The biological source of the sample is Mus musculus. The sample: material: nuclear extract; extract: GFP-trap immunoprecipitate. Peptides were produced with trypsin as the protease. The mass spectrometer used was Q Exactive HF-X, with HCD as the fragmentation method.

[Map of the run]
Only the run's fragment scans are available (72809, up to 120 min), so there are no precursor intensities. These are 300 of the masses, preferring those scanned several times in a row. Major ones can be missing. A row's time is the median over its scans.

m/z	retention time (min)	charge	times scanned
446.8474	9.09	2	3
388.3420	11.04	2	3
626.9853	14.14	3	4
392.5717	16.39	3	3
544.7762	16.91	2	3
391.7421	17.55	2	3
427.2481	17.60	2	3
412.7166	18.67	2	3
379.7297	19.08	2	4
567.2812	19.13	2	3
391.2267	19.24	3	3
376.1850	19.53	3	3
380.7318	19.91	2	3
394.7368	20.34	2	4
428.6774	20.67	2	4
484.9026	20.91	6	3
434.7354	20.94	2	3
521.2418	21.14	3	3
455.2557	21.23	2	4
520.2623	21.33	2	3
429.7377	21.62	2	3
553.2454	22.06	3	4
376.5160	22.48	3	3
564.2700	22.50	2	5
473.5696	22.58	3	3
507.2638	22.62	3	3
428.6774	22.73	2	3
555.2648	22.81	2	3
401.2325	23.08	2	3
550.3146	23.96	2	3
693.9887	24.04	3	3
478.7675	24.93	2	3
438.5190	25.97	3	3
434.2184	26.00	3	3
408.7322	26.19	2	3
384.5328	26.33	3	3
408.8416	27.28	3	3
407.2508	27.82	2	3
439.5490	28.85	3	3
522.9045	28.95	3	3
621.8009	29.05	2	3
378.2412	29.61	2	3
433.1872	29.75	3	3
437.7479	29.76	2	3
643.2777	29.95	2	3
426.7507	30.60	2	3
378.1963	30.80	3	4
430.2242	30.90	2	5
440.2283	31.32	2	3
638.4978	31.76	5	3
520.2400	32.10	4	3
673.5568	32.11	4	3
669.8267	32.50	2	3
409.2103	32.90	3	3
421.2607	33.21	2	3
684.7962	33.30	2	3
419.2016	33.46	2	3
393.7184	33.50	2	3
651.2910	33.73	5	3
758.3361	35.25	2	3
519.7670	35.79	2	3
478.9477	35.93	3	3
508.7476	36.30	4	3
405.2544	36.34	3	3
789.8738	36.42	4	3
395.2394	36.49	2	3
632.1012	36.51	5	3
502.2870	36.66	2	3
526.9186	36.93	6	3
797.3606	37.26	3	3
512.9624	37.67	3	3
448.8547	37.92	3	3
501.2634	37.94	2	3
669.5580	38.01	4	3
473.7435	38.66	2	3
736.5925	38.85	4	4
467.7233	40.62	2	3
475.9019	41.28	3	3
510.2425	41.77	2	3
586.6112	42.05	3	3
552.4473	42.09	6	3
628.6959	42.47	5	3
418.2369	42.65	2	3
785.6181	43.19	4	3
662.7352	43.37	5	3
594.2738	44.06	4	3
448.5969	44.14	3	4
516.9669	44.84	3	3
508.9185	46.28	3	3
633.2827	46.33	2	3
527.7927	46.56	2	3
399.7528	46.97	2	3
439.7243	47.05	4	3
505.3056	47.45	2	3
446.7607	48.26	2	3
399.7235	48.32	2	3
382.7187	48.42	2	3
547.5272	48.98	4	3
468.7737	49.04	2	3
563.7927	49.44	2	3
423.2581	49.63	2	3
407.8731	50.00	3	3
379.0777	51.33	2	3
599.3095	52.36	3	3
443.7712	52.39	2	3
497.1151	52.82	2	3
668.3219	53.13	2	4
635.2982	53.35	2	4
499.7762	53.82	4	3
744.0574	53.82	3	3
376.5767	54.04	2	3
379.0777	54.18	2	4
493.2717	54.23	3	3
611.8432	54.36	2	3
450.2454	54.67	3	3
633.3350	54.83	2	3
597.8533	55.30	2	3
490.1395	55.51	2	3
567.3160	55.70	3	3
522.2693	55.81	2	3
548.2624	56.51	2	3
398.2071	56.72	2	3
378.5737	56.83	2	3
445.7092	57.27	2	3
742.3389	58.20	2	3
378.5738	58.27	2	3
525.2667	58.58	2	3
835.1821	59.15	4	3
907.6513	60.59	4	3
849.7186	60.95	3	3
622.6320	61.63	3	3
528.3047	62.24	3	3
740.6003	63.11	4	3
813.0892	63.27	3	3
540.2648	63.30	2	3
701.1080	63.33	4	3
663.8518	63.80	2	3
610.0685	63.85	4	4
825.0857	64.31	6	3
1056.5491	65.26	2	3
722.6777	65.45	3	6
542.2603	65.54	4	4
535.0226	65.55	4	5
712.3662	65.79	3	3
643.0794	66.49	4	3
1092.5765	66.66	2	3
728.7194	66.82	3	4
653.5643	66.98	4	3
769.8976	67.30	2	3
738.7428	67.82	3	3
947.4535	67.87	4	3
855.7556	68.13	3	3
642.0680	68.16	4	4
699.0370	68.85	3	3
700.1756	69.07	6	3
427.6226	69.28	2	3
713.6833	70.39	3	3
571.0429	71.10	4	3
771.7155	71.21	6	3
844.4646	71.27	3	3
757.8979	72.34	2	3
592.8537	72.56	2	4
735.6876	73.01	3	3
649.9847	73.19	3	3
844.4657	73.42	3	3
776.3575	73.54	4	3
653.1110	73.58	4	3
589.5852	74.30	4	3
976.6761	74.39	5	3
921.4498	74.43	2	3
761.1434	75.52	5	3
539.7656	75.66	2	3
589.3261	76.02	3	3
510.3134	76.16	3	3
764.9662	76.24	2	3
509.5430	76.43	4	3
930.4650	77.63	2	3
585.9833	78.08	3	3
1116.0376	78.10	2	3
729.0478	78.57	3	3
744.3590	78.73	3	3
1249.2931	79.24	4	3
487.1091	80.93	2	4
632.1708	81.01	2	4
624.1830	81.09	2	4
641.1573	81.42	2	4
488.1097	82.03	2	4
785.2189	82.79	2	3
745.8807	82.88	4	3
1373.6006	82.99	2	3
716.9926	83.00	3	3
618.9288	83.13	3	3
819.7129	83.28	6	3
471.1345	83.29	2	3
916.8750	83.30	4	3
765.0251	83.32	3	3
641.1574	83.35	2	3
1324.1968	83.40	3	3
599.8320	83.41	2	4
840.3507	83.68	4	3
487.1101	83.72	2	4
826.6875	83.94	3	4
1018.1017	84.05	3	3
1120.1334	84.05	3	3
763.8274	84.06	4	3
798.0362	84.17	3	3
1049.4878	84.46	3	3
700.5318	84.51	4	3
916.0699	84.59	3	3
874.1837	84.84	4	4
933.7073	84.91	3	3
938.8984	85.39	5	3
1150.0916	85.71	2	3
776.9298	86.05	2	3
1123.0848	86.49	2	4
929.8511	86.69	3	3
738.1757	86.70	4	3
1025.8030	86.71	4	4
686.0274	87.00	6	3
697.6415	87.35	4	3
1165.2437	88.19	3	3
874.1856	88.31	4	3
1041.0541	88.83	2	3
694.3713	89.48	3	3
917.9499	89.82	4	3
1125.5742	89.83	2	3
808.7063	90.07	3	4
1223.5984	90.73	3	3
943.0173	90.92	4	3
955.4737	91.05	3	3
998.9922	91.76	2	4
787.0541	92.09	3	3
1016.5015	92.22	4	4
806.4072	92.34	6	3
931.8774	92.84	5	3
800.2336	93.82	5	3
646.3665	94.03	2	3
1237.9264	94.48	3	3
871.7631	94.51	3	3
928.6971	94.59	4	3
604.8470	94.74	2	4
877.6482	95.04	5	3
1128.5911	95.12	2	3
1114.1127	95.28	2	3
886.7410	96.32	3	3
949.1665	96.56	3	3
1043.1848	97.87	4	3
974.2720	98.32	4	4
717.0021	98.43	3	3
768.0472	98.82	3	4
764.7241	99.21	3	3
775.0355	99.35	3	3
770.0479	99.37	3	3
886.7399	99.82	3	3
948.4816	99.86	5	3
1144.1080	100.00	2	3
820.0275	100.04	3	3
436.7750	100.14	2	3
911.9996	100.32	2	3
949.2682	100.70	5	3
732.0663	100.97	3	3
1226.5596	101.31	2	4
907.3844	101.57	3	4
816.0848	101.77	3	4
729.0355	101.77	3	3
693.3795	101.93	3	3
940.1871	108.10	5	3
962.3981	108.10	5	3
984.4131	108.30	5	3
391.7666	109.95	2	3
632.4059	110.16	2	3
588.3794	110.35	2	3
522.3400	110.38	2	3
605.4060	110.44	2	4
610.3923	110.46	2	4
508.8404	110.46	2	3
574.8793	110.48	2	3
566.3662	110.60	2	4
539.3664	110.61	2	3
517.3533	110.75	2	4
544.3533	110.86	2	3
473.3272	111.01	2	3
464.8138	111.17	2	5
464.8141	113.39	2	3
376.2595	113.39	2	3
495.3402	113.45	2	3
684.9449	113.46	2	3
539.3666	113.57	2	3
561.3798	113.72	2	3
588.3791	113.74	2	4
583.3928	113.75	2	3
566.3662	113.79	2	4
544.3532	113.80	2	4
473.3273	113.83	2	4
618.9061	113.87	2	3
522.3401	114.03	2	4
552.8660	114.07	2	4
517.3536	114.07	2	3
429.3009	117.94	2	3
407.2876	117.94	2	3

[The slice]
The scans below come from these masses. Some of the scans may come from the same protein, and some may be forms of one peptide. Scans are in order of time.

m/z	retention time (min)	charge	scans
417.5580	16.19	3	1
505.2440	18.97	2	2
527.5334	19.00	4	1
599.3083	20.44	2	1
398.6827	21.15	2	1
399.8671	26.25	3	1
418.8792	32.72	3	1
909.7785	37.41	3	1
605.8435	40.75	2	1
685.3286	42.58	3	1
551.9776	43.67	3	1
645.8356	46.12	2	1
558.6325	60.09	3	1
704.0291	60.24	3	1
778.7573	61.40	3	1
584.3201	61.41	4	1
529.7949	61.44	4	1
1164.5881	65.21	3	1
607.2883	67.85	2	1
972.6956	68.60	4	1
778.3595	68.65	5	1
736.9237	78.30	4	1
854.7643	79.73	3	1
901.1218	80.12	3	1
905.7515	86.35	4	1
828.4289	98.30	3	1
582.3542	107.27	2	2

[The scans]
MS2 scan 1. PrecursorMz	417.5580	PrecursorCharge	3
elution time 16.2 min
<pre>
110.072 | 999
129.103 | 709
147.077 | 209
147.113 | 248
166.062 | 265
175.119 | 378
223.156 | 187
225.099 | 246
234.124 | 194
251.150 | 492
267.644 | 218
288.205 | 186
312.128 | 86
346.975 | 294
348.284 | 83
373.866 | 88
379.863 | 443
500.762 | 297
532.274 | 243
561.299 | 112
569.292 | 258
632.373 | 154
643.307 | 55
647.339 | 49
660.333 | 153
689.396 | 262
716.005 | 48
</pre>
Assignment: LHSSHGSELRK, probability 0.99
Peaks accounted for: 110.072 -> imm(H); 129.103 -> y1-H2O; 147.113 -> y1; 223.156 -> a2; 225.099 -> int. HS; 251.150 -> b2; 312.128 -> int. HSS; 379.863 -> y10+++; 500.762 -> y9++; 569.292 -> y10++; 632.373 -> y5; 689.396 -> y6

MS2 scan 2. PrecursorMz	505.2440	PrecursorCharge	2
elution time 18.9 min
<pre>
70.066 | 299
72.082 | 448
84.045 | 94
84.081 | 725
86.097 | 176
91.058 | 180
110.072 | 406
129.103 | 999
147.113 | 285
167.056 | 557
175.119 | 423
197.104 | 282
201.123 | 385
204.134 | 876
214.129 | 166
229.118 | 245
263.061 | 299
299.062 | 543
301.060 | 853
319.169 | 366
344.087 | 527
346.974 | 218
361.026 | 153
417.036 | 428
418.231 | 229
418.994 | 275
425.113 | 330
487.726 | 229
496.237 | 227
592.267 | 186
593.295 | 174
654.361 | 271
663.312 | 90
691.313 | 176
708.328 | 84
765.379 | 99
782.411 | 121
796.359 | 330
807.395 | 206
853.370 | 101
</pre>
Assignment: GRGFGSEGSR, probability 0.90
Peaks accounted for: 84.045 -> imm(E-H2O); 175.119 -> y1; 197.104 -> b2-NH3; 214.129 -> b2; 229.118 -> b5-H2O++; 319.169 -> y3; 496.237 -> parent-H2O++; 592.267 -> y6; 691.313 -> b7; 796.359 -> y8

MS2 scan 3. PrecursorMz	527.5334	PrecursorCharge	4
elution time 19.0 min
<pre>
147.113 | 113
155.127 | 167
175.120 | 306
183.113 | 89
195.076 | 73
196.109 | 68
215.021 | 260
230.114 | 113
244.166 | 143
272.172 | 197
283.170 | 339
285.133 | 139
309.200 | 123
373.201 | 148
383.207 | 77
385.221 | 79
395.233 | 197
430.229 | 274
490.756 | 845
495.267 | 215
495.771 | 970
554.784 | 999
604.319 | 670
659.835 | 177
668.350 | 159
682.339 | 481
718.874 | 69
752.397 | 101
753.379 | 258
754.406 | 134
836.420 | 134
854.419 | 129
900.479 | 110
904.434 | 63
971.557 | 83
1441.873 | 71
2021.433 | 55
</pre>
Assignment: IRDKGTTQVQGGTAEHRPR, probability 0.99
Peaks accounted for: 175.120 -> y1; 230.114 -> int. TQ; 272.172 -> y2; 283.170 -> y4++; 383.207 -> y6++; 385.221 -> b3; 430.229 -> int. TTQV; 490.756 -> y9++; 554.784 -> y10++; 604.319 -> y11++; 659.835 -> y12-NH3++; 668.350 -> y12++; 718.874 -> y13++

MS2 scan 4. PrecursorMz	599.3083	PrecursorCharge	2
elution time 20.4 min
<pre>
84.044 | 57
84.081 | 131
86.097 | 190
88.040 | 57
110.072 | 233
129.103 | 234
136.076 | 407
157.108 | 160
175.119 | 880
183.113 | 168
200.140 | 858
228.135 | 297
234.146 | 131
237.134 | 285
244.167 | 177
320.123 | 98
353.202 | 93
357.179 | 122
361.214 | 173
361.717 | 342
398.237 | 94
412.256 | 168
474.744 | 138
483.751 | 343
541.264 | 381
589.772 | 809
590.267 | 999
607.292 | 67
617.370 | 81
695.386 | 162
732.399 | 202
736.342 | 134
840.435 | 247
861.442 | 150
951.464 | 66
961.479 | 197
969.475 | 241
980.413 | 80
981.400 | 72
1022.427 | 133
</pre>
Assignment: no confident match

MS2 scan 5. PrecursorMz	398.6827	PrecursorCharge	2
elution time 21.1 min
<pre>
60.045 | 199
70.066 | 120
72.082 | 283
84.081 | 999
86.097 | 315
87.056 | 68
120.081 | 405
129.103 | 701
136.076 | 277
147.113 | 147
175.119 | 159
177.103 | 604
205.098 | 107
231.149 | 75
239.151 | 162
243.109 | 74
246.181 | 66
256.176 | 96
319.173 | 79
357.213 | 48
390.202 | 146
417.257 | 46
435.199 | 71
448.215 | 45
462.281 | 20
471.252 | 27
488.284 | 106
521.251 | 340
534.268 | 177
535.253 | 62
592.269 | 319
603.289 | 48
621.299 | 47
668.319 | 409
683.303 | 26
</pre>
Compared with scan 2, this peptide measures about 213.12 Da lighter. Recurring here: scan 2's y1, y3 and y6.
Assignment: GFGSEGSR, probability 0.99
Peaks accounted for: 60.045 -> imm(S); 120.081 -> imm(F); 175.119 -> y1; 177.103 -> a2; 205.098 -> b2; 319.173 -> y3; 448.215 -> y4; 535.253 -> y5; 592.269 -> y6

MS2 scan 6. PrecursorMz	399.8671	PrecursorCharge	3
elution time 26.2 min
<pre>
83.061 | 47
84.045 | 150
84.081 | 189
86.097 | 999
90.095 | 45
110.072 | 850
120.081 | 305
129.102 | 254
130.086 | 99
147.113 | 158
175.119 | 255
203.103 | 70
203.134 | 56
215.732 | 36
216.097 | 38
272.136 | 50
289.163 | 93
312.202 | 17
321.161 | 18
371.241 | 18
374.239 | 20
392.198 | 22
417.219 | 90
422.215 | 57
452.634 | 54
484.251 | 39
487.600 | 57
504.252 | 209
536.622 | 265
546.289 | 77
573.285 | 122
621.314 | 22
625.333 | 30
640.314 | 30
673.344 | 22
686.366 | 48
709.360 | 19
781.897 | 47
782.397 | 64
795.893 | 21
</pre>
Assignment: unknown

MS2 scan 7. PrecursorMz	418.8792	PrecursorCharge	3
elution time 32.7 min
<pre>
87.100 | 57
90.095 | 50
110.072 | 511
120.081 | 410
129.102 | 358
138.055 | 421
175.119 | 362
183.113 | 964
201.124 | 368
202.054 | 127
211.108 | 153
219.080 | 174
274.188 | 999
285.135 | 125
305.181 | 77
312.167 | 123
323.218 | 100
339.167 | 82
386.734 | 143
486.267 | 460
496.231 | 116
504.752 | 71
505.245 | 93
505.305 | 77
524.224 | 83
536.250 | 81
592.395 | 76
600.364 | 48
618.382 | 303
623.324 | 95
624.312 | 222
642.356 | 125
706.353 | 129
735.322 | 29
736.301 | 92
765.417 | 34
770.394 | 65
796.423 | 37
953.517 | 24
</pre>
Assignment: EVQQFHPDVR, probability 0.99
Peaks accounted for: 110.072 -> imm(H); 120.081 -> imm(F); 175.119 -> y1; 201.124 -> a2; 211.108 -> b2-H2O; 274.188 -> y2; 285.135 -> int. FH; 312.167 -> y5++; 339.167 -> b3-H2O; 486.267 -> y4; 504.752 -> y8-H2O++; 505.245 -> y8-NH3++; 623.324 -> y5; 770.394 -> y6

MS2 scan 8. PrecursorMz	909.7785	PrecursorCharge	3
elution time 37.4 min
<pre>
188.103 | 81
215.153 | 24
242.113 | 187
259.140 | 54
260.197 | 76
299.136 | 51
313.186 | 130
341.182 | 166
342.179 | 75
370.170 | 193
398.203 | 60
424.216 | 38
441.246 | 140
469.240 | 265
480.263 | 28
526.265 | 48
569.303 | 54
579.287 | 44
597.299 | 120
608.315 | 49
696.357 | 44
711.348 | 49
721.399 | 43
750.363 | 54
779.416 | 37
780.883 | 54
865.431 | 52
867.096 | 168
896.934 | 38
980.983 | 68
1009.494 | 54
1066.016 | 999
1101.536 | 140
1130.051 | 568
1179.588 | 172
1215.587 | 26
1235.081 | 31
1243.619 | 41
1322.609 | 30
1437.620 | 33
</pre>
Assignment: GT(-h2o)TQVQGGTAEHRPRNTPFMGIM(ox)DK, probability 0.20; alternatively GTT(-h2o)QVQGGTAEHRPRNTPFMGIM(ox)DK, probability 0.15; alternatively other, probability 0.65
Positional isomers that this scan does not fully resolve.
Peaks accounted for (first sequence): 242.113 -> b3; 342.179 -> a4; 370.170 -> b4; 441.246 -> a5; 469.240 -> b5; 569.303 -> a6; 579.287 -> y5; 597.299 -> b6; 711.348 -> b8; 780.883 -> y13-H2O++; 865.431 -> b10-H2O; 1009.494 -> b19++; 1066.016 -> y19++; 1130.051 -> y20++; 1179.588 -> y21++; 1235.081 -> y22-NH3++; 1243.619 -> y22++

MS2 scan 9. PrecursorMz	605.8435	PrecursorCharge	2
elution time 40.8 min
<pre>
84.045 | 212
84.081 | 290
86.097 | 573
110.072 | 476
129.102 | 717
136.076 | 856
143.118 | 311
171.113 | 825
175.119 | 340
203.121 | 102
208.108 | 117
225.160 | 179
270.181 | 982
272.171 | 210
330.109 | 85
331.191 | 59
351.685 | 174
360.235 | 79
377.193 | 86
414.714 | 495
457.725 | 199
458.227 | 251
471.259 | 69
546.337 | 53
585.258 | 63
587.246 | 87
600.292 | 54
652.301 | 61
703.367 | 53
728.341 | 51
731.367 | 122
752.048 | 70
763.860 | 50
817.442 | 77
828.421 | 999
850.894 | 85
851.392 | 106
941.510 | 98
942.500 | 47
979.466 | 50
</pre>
Assignment: AVVLPGGNATSPK, probability 0.90
Peaks accounted for: 84.081 -> imm(K-NH3); 86.097 -> imm(L/I); 129.102 -> y1-H2O; 143.118 -> a2; 171.113 -> b2; 270.181 -> b3; 414.714 -> y9++; 471.259 -> y10++; 731.367 -> y8; 828.421 -> y9; 941.510 -> y10

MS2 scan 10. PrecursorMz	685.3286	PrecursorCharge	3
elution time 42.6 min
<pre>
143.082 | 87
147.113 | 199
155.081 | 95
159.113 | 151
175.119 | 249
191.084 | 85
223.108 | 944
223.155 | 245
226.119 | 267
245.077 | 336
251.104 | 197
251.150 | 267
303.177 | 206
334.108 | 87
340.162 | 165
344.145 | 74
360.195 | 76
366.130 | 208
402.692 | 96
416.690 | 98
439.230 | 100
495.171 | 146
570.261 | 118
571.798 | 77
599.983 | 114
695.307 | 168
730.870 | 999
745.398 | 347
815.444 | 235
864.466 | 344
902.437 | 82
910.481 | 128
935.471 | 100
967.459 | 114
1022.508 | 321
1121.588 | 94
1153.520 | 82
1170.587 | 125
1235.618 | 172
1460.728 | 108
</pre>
Assignment: SYDEVPQNVSSDESTLRK, probability 0.99
Peaks accounted for: 147.113 -> y1; 223.108 -> a2; 226.119 -> int. PQ; 245.077 -> int. DE; 251.104 -> b2; 340.162 -> int. PQN; 344.145 -> int. DEV; 366.130 -> b3; 439.230 -> int. VPQN; 495.171 -> b4; 730.870 -> y13++; 902.437 -> y16++; 935.471 -> y8; 1022.508 -> y9; 1121.588 -> y10; 1235.618 -> y11; 1460.728 -> y13

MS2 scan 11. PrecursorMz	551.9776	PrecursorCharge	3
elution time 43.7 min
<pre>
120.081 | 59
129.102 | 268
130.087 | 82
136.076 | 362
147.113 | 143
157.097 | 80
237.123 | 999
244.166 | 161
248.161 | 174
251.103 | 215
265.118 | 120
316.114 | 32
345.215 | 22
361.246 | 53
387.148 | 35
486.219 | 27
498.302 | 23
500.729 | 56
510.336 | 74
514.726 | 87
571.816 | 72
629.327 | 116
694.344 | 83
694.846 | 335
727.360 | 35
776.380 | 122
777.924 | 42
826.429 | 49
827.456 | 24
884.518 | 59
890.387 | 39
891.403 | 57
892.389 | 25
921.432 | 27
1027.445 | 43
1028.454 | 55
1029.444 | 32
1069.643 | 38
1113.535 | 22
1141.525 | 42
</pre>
Assignment: VGEEAVGKGAGGALLTPK, probability 0.90
Peaks accounted for: 129.102 -> a2; 130.087 -> y1-NH3; 147.113 -> y1; 157.097 -> b2; 244.166 -> y2; 316.114 -> int. GEE; 345.215 -> y3; 387.148 -> int. GEEA; 486.219 -> b5; 498.302 -> y11-NH3++; 777.924 -> y17++; 884.518 -> y10; 1069.643 -> y12

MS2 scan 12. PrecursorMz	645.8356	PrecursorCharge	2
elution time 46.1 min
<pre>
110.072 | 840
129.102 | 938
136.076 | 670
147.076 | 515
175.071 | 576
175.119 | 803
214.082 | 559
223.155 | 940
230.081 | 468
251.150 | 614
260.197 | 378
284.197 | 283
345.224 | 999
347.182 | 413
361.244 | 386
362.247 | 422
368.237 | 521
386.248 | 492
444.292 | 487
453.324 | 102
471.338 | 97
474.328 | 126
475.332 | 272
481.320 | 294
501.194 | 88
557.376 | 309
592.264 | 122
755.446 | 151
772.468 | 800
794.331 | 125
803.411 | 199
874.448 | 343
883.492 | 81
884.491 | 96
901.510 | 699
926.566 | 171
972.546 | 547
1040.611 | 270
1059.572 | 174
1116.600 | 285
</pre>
Assignment: SSGSAEQSLVGLR, probability 0.99
Peaks accounted for: 147.076 -> a2; 175.071 -> b2; 175.119 -> y1; 214.082 -> b3-H2O; 345.224 -> y3; 444.292 -> y4; 501.194 -> b6-H2O; 557.376 -> y5; 755.446 -> y7-NH3; 772.468 -> y7; 883.492 -> y8-H2O; 901.510 -> y8; 972.546 -> y9; 1059.572 -> y10; 1116.600 -> y11

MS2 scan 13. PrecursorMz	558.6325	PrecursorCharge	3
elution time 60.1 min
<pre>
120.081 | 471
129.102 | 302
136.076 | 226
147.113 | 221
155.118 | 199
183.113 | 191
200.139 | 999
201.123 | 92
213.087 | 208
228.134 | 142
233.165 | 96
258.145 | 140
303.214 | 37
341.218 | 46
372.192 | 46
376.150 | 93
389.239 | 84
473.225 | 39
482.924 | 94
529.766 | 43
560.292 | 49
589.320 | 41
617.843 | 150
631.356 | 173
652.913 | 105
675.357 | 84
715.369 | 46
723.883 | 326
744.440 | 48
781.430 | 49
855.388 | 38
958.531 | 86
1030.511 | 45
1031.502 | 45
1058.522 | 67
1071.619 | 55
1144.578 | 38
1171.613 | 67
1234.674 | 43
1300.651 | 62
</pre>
Assignment: NIPDYLNDRAILEK, probability 0.99
Peaks accounted for: 129.102 -> y1-H2O; 136.076 -> imm(Y); 147.113 -> y1; 200.139 -> a2; 213.087 -> int. PD; 228.134 -> b2; 258.145 -> y2-H2O; 376.150 -> int. PDY; 389.239 -> y3; 482.924 -> y12+++; 617.843 -> y10++; 675.357 -> y11++; 715.369 -> y12-NH3++; 723.883 -> y12++; 958.531 -> y8; 1071.619 -> y9; 1234.674 -> y10

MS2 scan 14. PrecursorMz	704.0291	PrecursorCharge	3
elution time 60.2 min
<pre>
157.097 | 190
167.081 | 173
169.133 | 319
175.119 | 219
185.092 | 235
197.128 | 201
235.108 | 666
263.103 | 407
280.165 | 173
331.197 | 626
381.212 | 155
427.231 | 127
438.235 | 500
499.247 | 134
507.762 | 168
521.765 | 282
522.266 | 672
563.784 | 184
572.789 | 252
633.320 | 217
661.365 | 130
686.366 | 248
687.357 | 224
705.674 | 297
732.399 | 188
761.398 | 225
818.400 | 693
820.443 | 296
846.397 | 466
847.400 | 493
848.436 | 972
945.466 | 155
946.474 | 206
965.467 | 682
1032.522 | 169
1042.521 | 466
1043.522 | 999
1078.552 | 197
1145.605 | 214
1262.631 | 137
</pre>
Assignment: SPFR(me2)FGQPSLFGQNSTPSK, probability 0.35; alternatively other, probability 0.65
Peaks accounted for: 157.097 -> a2; 167.081 -> b2-H2O; 185.092 -> b2; 331.197 -> y3; 507.762 -> b9-H2O++; 633.320 -> y6; 818.400 -> y8; 820.443 -> a7; 848.436 -> b7; 965.467 -> y9; 1032.522 -> b9; 1078.552 -> y10; 1145.605 -> b10; 1262.631 -> y12

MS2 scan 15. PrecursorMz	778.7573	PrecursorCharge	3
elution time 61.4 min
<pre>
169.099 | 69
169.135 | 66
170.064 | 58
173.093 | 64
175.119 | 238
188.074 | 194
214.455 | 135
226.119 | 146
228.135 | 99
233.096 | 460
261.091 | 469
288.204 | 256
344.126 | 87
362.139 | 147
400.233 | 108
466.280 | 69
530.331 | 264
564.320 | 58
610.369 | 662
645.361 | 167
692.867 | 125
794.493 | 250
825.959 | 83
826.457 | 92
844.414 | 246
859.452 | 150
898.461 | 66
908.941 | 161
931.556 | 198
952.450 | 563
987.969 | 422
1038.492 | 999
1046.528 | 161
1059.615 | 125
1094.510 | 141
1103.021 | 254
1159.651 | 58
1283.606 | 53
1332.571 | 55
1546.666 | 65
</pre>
Assignment: VNKDNLTDLYVQHAIPLPQR, probability 0.90
Peaks accounted for: 175.119 -> y1; 400.233 -> y3; 466.280 -> y8++; 610.369 -> y5; 794.493 -> y7; 825.959 -> y14++; 826.457 -> y14++ isotope; 931.556 -> y8; 1059.615 -> y9
Likely also present: METASELGREEEDDVDLELR, 3+, precursor 779.36. Ions: 261.091 -> b2; 288.204 -> y2; 362.139 -> b3; 530.331 -> y4; 645.361 -> y5; 859.452 -> y7

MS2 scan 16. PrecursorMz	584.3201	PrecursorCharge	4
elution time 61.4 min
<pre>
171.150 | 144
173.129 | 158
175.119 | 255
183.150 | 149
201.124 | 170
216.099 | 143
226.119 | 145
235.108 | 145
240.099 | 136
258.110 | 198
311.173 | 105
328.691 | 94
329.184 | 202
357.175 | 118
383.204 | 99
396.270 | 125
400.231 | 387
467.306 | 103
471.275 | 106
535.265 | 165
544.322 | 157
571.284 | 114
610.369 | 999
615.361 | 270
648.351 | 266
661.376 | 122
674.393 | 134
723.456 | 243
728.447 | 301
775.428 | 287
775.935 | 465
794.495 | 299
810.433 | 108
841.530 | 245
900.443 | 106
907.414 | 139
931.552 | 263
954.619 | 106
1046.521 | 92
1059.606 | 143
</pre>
The same neutral mass as scan 15, in a different charge state and at about the same time. The peaks in common include scan 15's y1, y3, y5, y7, y8 and y9.
Assignment: VNKDNLTDLYVQHAIPLPQR, probability 0.99
Peaks accounted for: 175.119 -> y1; 226.119 -> int. PQ; 311.173 -> int. NLT-H2O; 329.184 -> int. NLT; 383.204 -> y3-NH3; 400.231 -> y3; 571.284 -> b5; 610.369 -> y5; 661.376 -> y11++; 723.456 -> y6; 775.428 -> y13++; 775.935 -> y13++ isotope; 794.495 -> y7; 900.443 -> b8; 931.552 -> y8; 1059.606 -> y9

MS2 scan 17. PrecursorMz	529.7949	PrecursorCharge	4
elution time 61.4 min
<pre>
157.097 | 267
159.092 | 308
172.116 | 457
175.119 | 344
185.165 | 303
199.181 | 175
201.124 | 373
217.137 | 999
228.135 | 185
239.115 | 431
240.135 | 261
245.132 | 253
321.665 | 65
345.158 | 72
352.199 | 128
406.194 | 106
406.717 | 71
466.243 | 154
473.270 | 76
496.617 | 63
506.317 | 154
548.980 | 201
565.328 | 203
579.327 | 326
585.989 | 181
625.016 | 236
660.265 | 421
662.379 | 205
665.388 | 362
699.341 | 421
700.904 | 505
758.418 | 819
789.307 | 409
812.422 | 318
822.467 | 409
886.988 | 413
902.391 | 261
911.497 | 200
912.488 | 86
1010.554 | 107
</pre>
Assignment: MLVEKDASLERPIQFALR, probability 0.99
Peaks accounted for: 175.119 -> y1; 201.124 -> int. SL; 217.137 -> a2; 245.132 -> b2; 565.328 -> y9++; 662.379 -> y17+++; 665.388 -> y11++; 699.341 -> b6-NH3; 700.904 -> y12++; 758.418 -> y13++; 822.467 -> y14++; 886.988 -> y15++

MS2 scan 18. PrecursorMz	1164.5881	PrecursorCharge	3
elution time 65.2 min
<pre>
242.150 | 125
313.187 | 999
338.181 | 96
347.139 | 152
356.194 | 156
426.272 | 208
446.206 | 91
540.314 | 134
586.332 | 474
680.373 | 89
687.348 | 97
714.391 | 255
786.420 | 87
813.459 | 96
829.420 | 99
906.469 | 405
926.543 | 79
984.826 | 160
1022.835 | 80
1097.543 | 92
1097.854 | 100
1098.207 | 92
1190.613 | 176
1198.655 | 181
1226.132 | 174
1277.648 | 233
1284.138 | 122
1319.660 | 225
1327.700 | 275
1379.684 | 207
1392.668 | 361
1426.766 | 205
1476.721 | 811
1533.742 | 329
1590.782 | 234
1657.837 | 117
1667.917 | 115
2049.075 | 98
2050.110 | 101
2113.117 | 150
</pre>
Assignment: AIQINPAFADAHSNLASIHKDSGNIPEAIASYR, probability 0.90
Peaks accounted for: 242.150 -> int. IQ; 313.187 -> b3; 338.181 -> y2; 356.194 -> int. QIN; 426.272 -> b4; 540.314 -> b5; 680.373 -> y6; 829.420 -> y15++; 906.469 -> y8; 1190.613 -> y11; 1226.132 -> y23++; 1277.648 -> y12; 1392.668 -> y13; 1476.721 -> y28++; 1533.742 -> y29++; 1657.837 -> y15

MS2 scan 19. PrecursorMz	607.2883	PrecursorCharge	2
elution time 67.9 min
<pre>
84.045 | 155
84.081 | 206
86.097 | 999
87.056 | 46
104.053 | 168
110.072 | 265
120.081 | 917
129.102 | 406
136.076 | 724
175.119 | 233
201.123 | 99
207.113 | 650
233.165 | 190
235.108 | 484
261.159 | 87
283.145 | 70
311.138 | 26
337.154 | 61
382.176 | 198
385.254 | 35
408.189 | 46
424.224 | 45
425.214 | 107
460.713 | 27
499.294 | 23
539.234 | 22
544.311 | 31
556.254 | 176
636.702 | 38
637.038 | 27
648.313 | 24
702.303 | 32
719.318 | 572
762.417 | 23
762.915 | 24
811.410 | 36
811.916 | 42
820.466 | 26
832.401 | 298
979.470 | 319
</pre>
Assignment: AYFLYMYSR, probability 0.99
Peaks accounted for: 86.097 -> imm(L/I); 104.053 -> imm(M); 120.081 -> imm(F); 136.076 -> imm(Y); 175.119 -> y1; 207.113 -> a2; 233.165 -> int. FL-CO; 235.108 -> b2; 261.159 -> int. FL; 283.145 -> int. YF-CO; 311.138 -> int. YF; 382.176 -> b3; 408.189 -> y3-NH3; 424.224 -> int. YFL; 425.214 -> y3; 556.254 -> y4; 719.318 -> y5; 832.401 -> y6; 979.470 -> y7

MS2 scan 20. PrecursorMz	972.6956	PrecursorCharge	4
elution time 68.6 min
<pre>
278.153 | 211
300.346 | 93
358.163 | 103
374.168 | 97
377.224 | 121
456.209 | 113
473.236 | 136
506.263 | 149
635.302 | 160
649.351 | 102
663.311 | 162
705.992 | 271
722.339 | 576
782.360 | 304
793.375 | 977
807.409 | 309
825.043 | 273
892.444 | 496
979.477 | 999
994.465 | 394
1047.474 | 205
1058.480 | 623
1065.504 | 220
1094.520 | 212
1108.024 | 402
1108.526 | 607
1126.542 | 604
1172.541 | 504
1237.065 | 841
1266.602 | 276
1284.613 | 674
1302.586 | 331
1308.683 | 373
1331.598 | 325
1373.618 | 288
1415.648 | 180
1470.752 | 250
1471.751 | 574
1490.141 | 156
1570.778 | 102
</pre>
Assignment: RVAEKELTDRNWDEEDEVEEMGTFSVASEEVMK, probability 0.90
Peaks accounted for: 278.153 -> y2; 358.163 -> int. EVE; 377.224 -> y3; 506.263 -> y4; 635.302 -> y5; 705.992 -> b17+++; 722.339 -> y6; 793.375 -> y7; 807.409 -> b13++; 825.043 -> b20+++; 892.444 -> y8; 979.477 -> y9; 1058.480 -> b17++; 1108.024 -> b18++; 1108.526 -> y10-H2O; 1126.542 -> y10; 1172.541 -> b19++; 1237.065 -> b20++; 1266.602 -> y12-H2O; 1284.613 -> y12; 1302.586 -> b21++; 1415.648 -> y13; 1490.141 -> b25-NH3++

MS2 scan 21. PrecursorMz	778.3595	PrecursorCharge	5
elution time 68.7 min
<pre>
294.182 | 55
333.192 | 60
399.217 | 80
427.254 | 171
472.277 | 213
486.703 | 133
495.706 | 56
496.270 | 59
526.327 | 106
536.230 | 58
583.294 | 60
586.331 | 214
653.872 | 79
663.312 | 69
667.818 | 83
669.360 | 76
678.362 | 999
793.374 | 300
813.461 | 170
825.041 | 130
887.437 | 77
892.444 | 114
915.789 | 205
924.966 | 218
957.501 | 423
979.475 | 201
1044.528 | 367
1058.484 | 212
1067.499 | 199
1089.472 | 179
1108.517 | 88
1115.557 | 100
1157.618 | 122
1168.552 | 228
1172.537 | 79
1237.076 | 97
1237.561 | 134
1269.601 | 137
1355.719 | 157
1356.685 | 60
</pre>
The same neutral mass as scan 20, in a different charge state and at about the same time. The peaks in common include that scan's b17++, b19++, b20+++, y7, y8 and y9.
Assignment: RVAEKELTDRNWDEEDEVEEMGTFSVASEEVMK, probability 0.60; alternatively other, probability 0.40
Peaks accounted for: 793.374 -> y7; 825.041 -> b20+++; 892.444 -> y8; 979.475 -> y9; 1058.484 -> b17++; 1172.537 -> b19++

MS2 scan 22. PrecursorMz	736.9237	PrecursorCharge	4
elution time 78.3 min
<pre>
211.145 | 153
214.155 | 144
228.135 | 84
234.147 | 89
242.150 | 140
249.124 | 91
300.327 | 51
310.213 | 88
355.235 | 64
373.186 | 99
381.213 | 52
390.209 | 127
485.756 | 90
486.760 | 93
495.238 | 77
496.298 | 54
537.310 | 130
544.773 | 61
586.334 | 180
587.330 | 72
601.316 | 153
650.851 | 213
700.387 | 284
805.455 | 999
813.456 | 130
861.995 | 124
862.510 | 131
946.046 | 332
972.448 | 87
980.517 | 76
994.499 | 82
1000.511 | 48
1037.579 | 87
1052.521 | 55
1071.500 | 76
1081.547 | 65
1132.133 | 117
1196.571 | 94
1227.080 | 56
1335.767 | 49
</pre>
Assignment: QLLQAKPFQPALPLVVLVPSSRGDSAGR, probability 0.90
Peaks accounted for: 211.145 -> int. LP; 214.155 -> a2; 242.150 -> b2; 310.213 -> int. PLV; 355.235 -> b3; 373.186 -> y4-NH3; 390.209 -> y4; 495.238 -> y10++; 537.310 -> y16+++; 544.773 -> y11++; 601.316 -> y12++; 650.851 -> y13++; 700.387 -> y14++; 805.455 -> y16++; 861.995 -> y17++; 946.046 -> y19++; 972.448 -> y10-NH3; 1037.579 -> b9-NH3; 1071.500 -> y11-NH3; 1132.133 -> y22++; 1335.767 -> b12

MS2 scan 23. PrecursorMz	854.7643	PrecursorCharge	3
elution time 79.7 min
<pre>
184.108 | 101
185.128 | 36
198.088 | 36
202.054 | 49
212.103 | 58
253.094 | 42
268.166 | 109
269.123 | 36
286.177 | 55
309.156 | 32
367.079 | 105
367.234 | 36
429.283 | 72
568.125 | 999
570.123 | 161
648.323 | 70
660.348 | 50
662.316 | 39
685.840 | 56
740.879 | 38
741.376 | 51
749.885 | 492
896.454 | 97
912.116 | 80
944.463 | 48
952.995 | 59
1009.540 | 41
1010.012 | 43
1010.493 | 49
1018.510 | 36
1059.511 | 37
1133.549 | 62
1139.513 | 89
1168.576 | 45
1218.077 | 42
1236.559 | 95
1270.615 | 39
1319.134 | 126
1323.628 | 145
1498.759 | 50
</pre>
Assignment: GASAEELLAQSLSSSLLEEKEENK, probability 0.60; alternatively other, probability 0.40
Peaks accounted for: 198.088 -> b3-H2O; 269.123 -> b4-H2O; 896.454 -> y16++; 944.463 -> y17-NH3++; 952.995 -> y17++; 1009.540 -> y18++; 1018.510 -> y8

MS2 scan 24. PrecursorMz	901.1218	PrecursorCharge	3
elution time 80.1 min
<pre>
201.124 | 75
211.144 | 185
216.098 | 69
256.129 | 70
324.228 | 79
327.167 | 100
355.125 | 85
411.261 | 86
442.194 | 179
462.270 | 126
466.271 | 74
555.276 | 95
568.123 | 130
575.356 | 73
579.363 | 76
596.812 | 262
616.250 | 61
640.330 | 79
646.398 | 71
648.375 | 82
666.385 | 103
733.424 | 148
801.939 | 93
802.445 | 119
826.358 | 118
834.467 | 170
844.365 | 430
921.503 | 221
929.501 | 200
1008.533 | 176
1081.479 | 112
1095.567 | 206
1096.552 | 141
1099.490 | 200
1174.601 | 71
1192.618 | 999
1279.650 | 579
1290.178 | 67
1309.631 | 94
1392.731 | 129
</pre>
Assignment: SSDPTQDLPGTPLLSPSSSTSALSVTR, probability 0.99
Peaks accounted for: 201.124 -> int. LS; 211.144 -> int. LP; 256.129 -> int. PGT; 324.228 -> int. PLL; 327.167 -> int. PTQ; 411.261 -> int. PLLS; 442.194 -> int. DPTQ; 462.270 -> y4; 555.276 -> int. PTQDL; 575.356 -> y5; 596.812 -> y12++; 616.250 -> b6; 640.330 -> y13++; 733.424 -> y7; 801.939 -> y16++; 802.445 -> y16++ isotope; 826.358 -> b8-H2O; 834.467 -> y8; 844.365 -> b8; 921.503 -> y9; 929.501 -> y19++; 1008.533 -> y10; 1081.479 -> b11-H2O; 1095.567 -> y11; 1099.490 -> b11; 1174.601 -> y12-H2O; 1192.618 -> y12; 1279.650 -> y13; 1309.631 -> b13; 1392.731 -> y14

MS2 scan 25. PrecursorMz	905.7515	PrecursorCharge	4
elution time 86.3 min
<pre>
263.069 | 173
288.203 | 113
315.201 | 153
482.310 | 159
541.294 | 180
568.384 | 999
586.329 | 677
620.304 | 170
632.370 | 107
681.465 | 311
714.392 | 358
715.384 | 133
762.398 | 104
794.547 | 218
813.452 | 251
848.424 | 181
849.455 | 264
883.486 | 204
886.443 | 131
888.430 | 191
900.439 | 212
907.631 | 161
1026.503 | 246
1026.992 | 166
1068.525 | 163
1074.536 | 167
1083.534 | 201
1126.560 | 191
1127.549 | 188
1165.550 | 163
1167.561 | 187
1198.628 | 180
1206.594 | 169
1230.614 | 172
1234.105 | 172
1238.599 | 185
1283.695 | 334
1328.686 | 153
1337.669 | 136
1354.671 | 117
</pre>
Assignment: VAHGTLSDSALDAVETQKDLLGTSGLMLLLPPKVK picked at isotope +2, probability 0.90
Peaks accounted for: 568.384 -> y5; 681.465 -> y6; 794.547 -> y7; 907.631 -> y8; 1026.503 -> b20++; 1074.536 -> b21-NH3++; 1167.561 -> b12; 1234.105 -> b25++; 1238.599 -> b13; 1337.669 -> b14

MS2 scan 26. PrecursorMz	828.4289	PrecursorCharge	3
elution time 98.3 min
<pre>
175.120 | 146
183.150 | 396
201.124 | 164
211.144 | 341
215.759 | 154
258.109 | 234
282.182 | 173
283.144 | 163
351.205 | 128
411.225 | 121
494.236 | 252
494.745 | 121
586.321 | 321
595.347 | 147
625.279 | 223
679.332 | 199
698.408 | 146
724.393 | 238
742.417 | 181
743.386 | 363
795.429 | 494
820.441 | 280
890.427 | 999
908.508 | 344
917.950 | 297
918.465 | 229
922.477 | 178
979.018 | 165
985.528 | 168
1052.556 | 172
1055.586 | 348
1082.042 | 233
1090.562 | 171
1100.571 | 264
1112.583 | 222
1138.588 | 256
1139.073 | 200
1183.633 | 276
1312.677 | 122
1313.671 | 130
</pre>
Assignment: VPSEPDPPAPLAEGAFLAETSFLK, probability 0.90
Peaks accounted for: 258.109 -> int. AEG; 282.182 -> int. APL; 411.225 -> int. PLAE; 595.347 -> y5; 625.279 -> b6; 724.393 -> y6; 795.429 -> y7; 890.427 -> b9; 908.508 -> y8; 979.018 -> y19-NH3++; 1055.586 -> y9; 1100.571 -> b11; 1183.633 -> y11; 1312.677 -> y12; 1313.671 -> y12 isotope

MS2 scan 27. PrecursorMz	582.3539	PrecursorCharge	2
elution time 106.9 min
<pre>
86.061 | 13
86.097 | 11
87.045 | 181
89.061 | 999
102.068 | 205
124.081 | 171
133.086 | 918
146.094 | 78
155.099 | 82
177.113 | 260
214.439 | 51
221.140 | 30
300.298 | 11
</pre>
Assignment: no reliable match

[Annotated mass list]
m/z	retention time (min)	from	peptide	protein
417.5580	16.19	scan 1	LHSSHGSELRK	Pphln1-ps1
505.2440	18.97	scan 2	GRGFGSEGSR	a variant or close relative of Rbm8a
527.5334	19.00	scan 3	IRDKGTTQVQGGTAEHRPR	Tanc1
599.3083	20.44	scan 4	not assigned	-
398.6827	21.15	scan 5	GFGSEGSR	a variant or close relative of Rbm8a
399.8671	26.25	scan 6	not assigned	-
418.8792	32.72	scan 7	EVQQFHPDVR	Mcm3ap
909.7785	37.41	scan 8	GT(-h2o)TQVQGGTAEHRPRNTPFMGIM(ox)DK (only a guess)	Tanc1, if the peptide is right
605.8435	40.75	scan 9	AVVLPGGNATSPK	Znf687
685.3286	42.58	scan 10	SYDEVPQNVSSDESTLRK	Pphln1-ps1
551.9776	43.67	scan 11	VGEEAVGKGAGGALLTPK	Znf687
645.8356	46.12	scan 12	SSGSAEQSLVGLR	Znf687
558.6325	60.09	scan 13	NIPDYLNDRAILEK	Mcm3ap
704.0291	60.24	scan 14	SPFR(me2)FGQPSLFGQNSTPSK (only a guess)	Mcm3ap, if the peptide is right
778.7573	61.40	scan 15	VNKDNLTDLYVQHAIPLPQR	Ashwin (Q922M7)
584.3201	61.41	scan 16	VNKDNLTDLYVQHAIPLPQR	Ashwin (Q922M7)
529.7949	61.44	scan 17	MLVEKDASLERPIQFALR	Pphln1-ps1
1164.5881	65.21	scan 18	AIQINPAFADAHSNLASIHKDSGNIPEAIASYR	Ogt
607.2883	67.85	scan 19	AYFLYMYSR	Cdc23
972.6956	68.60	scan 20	RVAEKELTDRNWDEEDEVEEMGTFSVASEEVMK	Nup50
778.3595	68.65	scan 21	RVAEKELTDRNWDEEDEVEEMGTFSVASEEVMK (uncertain)	Nup50, if the peptide is right
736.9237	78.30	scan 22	QLLQAKPFQPALPLVVLVPSSRGDSAGR	Mcm3ap
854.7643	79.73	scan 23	GASAEELLAQSLSSSLLEEKEENK (uncertain)	Mcm3ap, if the peptide is right
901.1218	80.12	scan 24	SSDPTQDLPGTPLLSPSSSTSALSVTR	Tanc1
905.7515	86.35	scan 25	VAHGTLSDSALDAVETQKDLLGTSGLMLLLPPKVK picked at isotope +2	Mcm3ap
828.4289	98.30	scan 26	VPSEPDPPAPLAEGAFLAETSFLK	Znf687
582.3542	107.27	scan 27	not assigned	-

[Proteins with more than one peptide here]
- Scans 1, 10 and 17: 3 peptides of Periphilin-1 C-terminal domain-containing protein (Pphln1-ps1, Q9CZ70). These scans cover residues 26-43, 115-125 and 269-286 of its 312 residues.
- Scans 2 and 5: 2 peptides of RNA-binding protein 8A (Rbm8a, Q9CWZ3) or of its close relatives.
- Scans 3 and 24: 2 peptides of Protein TANC1 (Tanc1, Q0VGY8). These scans cover residues 448-474 and 1698-1716 of its 1856 residues. Scan 8 may belong here too.
- Scans 7, 13, 22 and 25: 4 peptides of Germinal-center associated nuclear protein (Mcm3ap, Q9WUU9). These scans cover residues 435-448, 816-825, 1423-1457 and 1477-1504 of its 1971 residues. Scans 14 and 23 may belong here too.
- Scans 9, 11, 12 and 26: 4 peptides of Zinc finger protein 687 (Znf687, Q9D2D7). These scans cover residues 349-372, 423-435, 886-903 and 1117-1129 of its 1237 residues.